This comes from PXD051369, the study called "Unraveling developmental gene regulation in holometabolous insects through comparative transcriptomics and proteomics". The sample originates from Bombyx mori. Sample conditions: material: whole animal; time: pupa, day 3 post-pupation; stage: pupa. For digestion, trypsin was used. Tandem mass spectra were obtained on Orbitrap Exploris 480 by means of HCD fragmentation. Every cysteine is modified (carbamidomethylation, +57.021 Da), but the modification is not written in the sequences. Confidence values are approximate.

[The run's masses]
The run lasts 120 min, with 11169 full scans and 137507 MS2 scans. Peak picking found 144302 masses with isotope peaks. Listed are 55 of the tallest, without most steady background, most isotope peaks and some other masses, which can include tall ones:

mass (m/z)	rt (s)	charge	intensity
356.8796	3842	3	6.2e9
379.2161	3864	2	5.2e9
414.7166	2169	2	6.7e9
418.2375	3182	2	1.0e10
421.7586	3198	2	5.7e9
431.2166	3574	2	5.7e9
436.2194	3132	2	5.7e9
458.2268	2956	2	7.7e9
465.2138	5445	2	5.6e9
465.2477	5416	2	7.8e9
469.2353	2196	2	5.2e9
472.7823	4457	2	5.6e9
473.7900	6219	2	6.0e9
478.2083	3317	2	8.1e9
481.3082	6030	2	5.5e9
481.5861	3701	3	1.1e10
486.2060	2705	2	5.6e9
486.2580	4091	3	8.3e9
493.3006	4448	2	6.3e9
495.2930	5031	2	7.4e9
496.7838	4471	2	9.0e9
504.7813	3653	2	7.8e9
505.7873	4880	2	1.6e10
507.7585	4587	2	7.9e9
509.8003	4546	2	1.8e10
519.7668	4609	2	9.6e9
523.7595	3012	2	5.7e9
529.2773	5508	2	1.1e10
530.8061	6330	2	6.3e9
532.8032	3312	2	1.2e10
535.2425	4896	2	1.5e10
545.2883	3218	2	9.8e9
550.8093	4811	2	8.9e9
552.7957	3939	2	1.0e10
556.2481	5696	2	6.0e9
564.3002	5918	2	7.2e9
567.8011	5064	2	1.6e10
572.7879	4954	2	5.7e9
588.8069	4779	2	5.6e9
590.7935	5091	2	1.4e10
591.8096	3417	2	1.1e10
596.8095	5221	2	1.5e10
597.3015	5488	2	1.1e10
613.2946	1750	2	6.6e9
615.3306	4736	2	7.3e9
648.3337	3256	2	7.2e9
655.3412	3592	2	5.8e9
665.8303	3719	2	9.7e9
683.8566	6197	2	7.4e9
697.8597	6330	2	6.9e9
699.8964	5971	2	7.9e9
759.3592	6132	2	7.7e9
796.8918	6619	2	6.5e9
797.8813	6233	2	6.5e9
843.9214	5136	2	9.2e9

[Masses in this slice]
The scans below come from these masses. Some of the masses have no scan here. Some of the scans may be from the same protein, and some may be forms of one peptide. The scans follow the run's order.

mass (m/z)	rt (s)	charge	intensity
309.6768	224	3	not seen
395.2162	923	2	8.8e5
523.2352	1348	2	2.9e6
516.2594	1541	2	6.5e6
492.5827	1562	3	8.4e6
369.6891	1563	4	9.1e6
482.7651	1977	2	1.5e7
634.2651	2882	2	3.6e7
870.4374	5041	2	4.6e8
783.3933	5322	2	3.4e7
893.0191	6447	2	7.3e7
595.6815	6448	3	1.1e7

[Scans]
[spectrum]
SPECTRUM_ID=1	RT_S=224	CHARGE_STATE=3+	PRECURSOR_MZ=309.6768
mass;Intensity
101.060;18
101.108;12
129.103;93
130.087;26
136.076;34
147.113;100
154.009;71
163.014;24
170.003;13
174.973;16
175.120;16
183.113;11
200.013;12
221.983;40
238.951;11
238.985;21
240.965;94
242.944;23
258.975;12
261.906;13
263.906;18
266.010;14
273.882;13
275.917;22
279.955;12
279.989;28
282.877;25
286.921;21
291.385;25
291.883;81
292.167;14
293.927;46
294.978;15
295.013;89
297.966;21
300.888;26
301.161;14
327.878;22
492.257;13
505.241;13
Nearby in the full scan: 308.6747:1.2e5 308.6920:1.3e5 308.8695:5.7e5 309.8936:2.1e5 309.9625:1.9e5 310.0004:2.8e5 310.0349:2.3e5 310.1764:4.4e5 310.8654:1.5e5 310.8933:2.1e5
Sequences that fit: no confident match

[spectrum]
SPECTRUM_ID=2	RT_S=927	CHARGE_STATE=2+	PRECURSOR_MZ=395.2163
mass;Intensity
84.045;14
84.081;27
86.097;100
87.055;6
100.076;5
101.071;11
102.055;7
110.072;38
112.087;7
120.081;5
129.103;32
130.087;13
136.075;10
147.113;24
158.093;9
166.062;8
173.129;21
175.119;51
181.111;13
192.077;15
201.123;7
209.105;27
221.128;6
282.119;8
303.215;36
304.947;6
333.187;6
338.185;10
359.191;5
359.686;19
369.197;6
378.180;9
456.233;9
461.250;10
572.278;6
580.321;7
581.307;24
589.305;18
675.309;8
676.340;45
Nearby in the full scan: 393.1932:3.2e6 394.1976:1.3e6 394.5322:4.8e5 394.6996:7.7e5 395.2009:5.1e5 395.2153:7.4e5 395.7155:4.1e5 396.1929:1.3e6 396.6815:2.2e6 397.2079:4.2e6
Sequences that fit:
1. ISQQTGR (confidence 0.90)
Protein: Hemolin (A0A8R2QSF8)
Annotation: 84.045 -> Q-NH3 immonium | 86.097 -> L/I immonium | 101.071 -> Q immonium | 112.087 -> R-NH3 immonium | 158.093 -> y1-NH3 | 173.129 -> a2 | 175.119 -> y1 | 201.123 -> b2 | 333.187 -> y3 | 461.250 -> y4 | 572.278 -> y5-NH3 | 589.305 -> y5 | 676.340 -> y6

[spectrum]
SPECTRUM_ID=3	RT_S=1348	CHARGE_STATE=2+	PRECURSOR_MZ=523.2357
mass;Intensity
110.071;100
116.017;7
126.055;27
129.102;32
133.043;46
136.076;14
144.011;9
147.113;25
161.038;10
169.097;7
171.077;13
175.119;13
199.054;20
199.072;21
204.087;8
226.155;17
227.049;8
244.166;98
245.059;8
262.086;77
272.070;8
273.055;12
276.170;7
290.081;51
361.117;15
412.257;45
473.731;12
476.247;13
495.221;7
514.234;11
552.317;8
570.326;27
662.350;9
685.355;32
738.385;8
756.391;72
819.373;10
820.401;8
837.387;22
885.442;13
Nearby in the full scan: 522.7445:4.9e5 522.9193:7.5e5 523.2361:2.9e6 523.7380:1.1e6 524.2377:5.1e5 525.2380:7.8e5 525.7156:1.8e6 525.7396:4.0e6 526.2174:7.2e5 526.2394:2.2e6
Sequences that fit:
1. CEADGTPAPK (confidence 0.99)
Protein: Hemolin (A0A8R2QSF8)
Annotation: 129.102 -> y1-H2O | 133.043 -> a1 | 147.113 -> y1 | 169.097 -> internal PA | 226.155 -> y2-H2O | 244.166 -> y2 | 262.086 -> a2 | 272.070 -> b2-H2O | 290.081 -> b2 | 361.117 -> b3 | 412.257 -> y4 | 514.234 -> parent-H2O++ | 552.317 -> y6-H2O | 570.326 -> y6 | 685.355 -> y7 | 738.385 -> y8-H2O | 756.391 -> y8 | 885.442 -> y9

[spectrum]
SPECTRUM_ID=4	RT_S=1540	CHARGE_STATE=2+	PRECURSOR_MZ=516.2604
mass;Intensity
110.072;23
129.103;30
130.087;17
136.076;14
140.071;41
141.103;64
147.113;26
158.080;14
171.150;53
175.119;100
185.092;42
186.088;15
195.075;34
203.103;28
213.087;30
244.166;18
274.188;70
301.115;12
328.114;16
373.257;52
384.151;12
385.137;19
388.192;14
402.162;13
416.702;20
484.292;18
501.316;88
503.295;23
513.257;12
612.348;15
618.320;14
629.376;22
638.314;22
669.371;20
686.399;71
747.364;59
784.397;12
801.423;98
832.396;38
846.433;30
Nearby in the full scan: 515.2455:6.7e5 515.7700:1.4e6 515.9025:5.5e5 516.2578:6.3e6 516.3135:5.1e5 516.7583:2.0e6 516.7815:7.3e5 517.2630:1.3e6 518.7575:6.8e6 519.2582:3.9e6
Sequences that fit:
1. ETDGQQVVR (confidence 0.99)
Protein: Hemolin (A0A8R2QSF8)
Annotation: 175.119 -> y1 | 186.088 -> internal GQ | 203.103 -> a2 | 213.087 -> b2-H2O | 274.188 -> y2 | 301.115 -> internal DGQ | 328.114 -> b3-H2O | 373.257 -> y3 | 385.137 -> b4-H2O | 402.162 -> internal TDGQ | 484.292 -> y4-NH3 | 501.316 -> y4 | 612.348 -> y5-NH3 | 629.376 -> y5 | 669.371 -> y6-NH3 | 686.399 -> y6 | 784.397 -> y7-NH3 | 801.423 -> y7

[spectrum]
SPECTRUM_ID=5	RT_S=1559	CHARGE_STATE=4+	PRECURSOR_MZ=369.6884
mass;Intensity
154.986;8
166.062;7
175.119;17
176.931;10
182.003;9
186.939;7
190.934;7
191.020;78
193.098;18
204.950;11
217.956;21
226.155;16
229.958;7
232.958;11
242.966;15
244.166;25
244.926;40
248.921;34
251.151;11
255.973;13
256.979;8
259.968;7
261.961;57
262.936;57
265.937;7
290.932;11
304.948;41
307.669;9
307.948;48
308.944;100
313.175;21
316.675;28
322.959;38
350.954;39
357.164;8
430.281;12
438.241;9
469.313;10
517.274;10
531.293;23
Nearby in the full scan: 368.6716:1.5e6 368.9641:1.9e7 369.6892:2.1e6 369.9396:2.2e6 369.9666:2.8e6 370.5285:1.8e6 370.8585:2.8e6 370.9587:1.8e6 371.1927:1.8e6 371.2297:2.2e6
Sequences that fit:
1. LTCEPPDGHPKPK (confidence 0.90)
Protein: Hemolin (A0A8R2QSF8)
Annotation: 226.155 -> y2-H2O | 244.166 -> y2 | 357.164 -> b3-H2O | 438.241 -> y8++ | 469.313 -> y4

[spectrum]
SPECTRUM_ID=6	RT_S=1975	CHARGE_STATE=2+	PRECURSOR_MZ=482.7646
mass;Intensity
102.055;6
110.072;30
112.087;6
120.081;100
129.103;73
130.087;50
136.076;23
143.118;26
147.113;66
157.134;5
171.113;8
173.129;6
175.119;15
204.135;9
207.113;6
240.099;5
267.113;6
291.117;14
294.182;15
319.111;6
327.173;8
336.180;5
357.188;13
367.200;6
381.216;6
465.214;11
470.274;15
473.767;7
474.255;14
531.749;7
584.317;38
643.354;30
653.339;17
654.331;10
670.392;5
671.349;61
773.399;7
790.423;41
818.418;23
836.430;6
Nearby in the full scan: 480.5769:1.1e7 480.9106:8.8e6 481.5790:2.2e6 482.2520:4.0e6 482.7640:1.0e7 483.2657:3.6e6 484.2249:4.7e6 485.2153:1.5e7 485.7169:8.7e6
Sequences that fit:
1. RAELNSFK (confidence 0.99)
Protein: Hemolin (A0A8R2QSF8)
Annotation: 102.055 -> E immonium | 112.087 -> R-NH3 immonium | 120.081 -> F immonium | 129.103 -> y1-H2O | 130.087 -> y1-NH3 | 147.113 -> y1 | 294.182 -> y2 | 327.173 -> b6-H2O++ | 336.180 -> b6++ | 357.188 -> b3 | 381.216 -> y3 | 470.274 -> b4 | 474.255 -> parent-NH3++ | 584.317 -> b5 | 643.354 -> a6 | 653.339 -> b6-H2O | 671.349 -> b6 | 790.423 -> a7 | 818.418 -> b7

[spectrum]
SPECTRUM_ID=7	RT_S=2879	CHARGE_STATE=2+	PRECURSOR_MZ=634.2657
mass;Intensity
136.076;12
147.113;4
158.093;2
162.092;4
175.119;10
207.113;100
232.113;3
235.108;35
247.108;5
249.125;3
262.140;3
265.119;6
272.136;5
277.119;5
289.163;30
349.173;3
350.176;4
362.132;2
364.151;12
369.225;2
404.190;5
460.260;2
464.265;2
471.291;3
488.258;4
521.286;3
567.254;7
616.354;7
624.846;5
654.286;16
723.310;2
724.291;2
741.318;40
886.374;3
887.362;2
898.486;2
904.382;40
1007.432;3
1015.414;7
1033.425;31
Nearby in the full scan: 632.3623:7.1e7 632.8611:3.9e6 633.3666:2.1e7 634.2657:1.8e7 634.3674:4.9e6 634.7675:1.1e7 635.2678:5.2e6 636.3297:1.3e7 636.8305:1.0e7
Sequences that fit:
1. SFEYSSYDNR (confidence 0.99)
Protein: Hemolin (A0A8R2QSF8)
Annotation: 136.076 -> Y immonium | 158.093 -> y1-NH3 | 175.119 -> y1 | 207.113 -> a2 | 235.108 -> b2 | 249.125 -> internal FE-CO | 272.136 -> y2-NH3 | 277.119 -> internal FE | 289.163 -> y2 | 364.151 -> b3 | 404.190 -> y3 | 567.254 -> y4 | 654.286 -> y5 | 723.310 -> y6-H2O | 724.291 -> y6-NH3 | 741.318 -> y6 | 886.374 -> y7-H2O | 887.362 -> y7-NH3 | 904.382 -> y7 | 1015.414 -> y8-H2O | 1033.425 -> y8

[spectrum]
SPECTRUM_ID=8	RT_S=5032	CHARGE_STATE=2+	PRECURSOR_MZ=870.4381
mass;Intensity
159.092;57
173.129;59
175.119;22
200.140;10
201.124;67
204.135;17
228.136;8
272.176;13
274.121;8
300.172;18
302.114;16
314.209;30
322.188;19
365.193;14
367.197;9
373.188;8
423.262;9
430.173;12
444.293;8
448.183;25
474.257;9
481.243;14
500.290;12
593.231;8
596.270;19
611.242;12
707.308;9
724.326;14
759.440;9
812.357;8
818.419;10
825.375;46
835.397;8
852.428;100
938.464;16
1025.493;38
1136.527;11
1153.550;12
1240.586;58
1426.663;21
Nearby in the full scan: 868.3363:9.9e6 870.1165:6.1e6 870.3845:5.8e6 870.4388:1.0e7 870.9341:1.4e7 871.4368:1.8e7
Sequences that fit:
1. SILWSQSITQDNYGK (confidence 0.99)
Protein: Hemolin (A0A8R2QSF8)
Annotation: 159.092 -> W immonium | 173.129 -> a2 | 201.124 -> b2 | 204.135 -> y2 | 272.176 -> internal LW-CO | 274.121 -> internal WS | 300.172 -> internal LW | 314.209 -> b3 | 367.197 -> y3 | 481.243 -> y4 | 500.290 -> b4 | 596.270 -> y5 | 707.308 -> y6-NH3 | 724.326 -> y6 | 825.375 -> y7 | 938.464 -> y8 | 1025.493 -> y9 | 1136.527 -> y10-NH3 | 1153.550 -> y10 | 1240.586 -> y11 | 1426.663 -> y12

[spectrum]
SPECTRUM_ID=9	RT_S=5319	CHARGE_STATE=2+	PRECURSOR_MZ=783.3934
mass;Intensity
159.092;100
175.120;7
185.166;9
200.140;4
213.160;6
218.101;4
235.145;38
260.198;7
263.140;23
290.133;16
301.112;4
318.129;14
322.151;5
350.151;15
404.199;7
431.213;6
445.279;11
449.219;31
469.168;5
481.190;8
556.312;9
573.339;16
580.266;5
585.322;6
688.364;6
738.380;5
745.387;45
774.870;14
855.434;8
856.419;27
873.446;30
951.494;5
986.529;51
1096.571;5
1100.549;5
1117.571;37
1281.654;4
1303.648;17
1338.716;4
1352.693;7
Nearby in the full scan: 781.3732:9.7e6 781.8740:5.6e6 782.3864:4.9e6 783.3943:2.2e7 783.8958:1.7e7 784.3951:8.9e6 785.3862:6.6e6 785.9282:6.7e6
Sequences that fit:
1. VYWMLQGDQGQLK (confidence 0.99)
Protein: Hemolin (A0A8R2QSF8)
Annotation: 159.092 -> W immonium | 235.145 -> a2 | 260.198 -> y2 | 263.140 -> b2 | 290.133 -> internal WM-CO | 318.129 -> internal WM | 350.151 -> internal YW | 431.213 -> b3-H2O | 445.279 -> y4 | 449.219 -> b3 | 481.190 -> internal YWM | 556.312 -> y5-NH3 | 573.339 -> y5 | 580.266 -> b4 | 688.364 -> y6 | 745.387 -> y7 | 855.434 -> y8-H2O | 856.419 -> y8-NH3 | 873.446 -> y8 | 986.529 -> y9 | 1100.549 -> y10-NH3 | 1117.571 -> y10 | 1303.648 -> y11

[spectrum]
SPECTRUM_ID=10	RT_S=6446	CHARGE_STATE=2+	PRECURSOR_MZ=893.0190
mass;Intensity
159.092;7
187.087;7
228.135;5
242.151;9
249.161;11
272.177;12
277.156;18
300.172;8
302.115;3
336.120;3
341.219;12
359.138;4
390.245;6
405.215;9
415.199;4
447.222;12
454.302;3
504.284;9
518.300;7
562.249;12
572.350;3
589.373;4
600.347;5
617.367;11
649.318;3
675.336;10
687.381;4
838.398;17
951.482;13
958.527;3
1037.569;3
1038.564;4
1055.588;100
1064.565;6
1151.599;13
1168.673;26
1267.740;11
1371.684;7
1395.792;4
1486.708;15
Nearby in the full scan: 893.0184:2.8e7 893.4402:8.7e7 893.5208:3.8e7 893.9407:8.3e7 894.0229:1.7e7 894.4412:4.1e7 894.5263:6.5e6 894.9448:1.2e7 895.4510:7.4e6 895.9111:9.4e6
Sequences that fit:
1. IYLQVIPTGISPTLNR (confidence 0.99)
Protein: Hemolin (A0A8R2QSF8)
Annotation: 228.135 -> internal QV | 242.151 -> internal LQ | 249.161 -> a2 | 277.156 -> b2 | 341.219 -> internal LQV | 405.215 -> internal YLQ | 454.302 -> internal LQVI | 504.284 -> internal YLQV | 518.300 -> b4 | 589.373 -> a5 | 600.347 -> y5 | 617.367 -> b5 | 687.381 -> y6 | 958.527 -> y9 | 1037.569 -> y10-H2O | 1038.564 -> y10-NH3 | 1055.588 -> y10 | 1168.673 -> y11 | 1267.740 -> y12 | 1395.792 -> y13
Likely interfering peptide: LWDGYSLLYIDGNEK/2 at m/z 893.44, with 300.172 -> b2 | 415.199 -> b3 | 447.222 -> y4 | 562.249 -> y5 | 675.336 -> y6 | 838.398 -> y7 | 951.482 -> y8 | 1064.565 -> y9 | 1151.599 -> y10 | 1371.684 -> y12 | 1486.708 -> y13

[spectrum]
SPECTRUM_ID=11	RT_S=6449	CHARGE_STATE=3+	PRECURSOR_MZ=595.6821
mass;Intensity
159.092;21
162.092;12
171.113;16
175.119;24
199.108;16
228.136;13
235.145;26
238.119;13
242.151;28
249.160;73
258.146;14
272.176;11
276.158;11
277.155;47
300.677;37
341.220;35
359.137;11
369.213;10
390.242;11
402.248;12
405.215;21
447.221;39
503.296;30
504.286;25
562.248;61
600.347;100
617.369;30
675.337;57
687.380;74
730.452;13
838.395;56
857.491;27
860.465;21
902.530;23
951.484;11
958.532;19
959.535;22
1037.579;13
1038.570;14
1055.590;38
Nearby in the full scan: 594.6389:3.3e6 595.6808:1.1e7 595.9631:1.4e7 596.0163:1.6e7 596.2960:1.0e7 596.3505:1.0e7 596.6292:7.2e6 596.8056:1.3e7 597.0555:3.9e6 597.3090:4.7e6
The same neutral mass as scan 10, in a different charge state and at about the same time. Shared peaks include scan 10's b2, b5, y5, y6, y9 and y10.
Sequences that fit:
1. IYLQVIPTGISPTLNR (confidence 0.99)
Protein: Hemolin (A0A8R2QSF8)
Annotation: 171.113 -> internal GI | 175.119 -> y1 | 199.108 -> internal PT | 228.136 -> internal QV | 242.151 -> internal LQ | 249.160 -> a2 | 258.146 -> internal GIS | 277.155 -> b2 | 300.677 -> y5++ | 341.220 -> internal LQV | 369.213 -> internal IPTG | 390.242 -> b3 | 402.248 -> y3 | 405.215 -> internal YLQ | 503.296 -> y4 | 504.286 -> internal YLQV | 600.347 -> y5 | 617.369 -> b5 | 687.380 -> y6 | 730.452 -> b6 | 857.491 -> y8 | 958.532 -> y9 | 959.535 -> y9 13C | 1037.579 -> y10-H2O | 1038.570 -> y10-NH3 | 1055.590 -> y10

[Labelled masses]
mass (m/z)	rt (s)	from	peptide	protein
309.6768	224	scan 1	unknown	-
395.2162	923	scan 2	ISQQTGR	Hemolin (A0A8R2QSF8)
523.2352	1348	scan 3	CEADGTPAPK	Hemolin (A0A8R2QSF8)
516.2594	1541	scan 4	ETDGQQVVR	Hemolin (A0A8R2QSF8)
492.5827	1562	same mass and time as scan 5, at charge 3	LTCEPPDGHPKPK	Hemolin (A0A8R2QSF8)
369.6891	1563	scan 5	LTCEPPDGHPKPK	Hemolin (A0A8R2QSF8)
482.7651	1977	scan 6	RAELNSFK	Hemolin (A0A8R2QSF8)
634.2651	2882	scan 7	SFEYSSYDNR	Hemolin (A0A8R2QSF8)
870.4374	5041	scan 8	SILWSQSITQDNYGK	Hemolin (A0A8R2QSF8)
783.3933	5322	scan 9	VYWMLQGDQGQLK	Hemolin (A0A8R2QSF8)
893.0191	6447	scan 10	IYLQVIPTGISPTLNR	Hemolin (A0A8R2QSF8)
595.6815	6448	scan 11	IYLQVIPTGISPTLNR	Hemolin (A0A8R2QSF8)

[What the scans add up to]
- Scans 2, 3, 4, 5, 6, 7, 8, 9, 10 and 11: 9 peptides of Hemolin (A0A8R2QSF8). These scans cover residues 71-87, 123-139, 148-173, 222-237, 280-294 and 354-363 of its 1255 residues.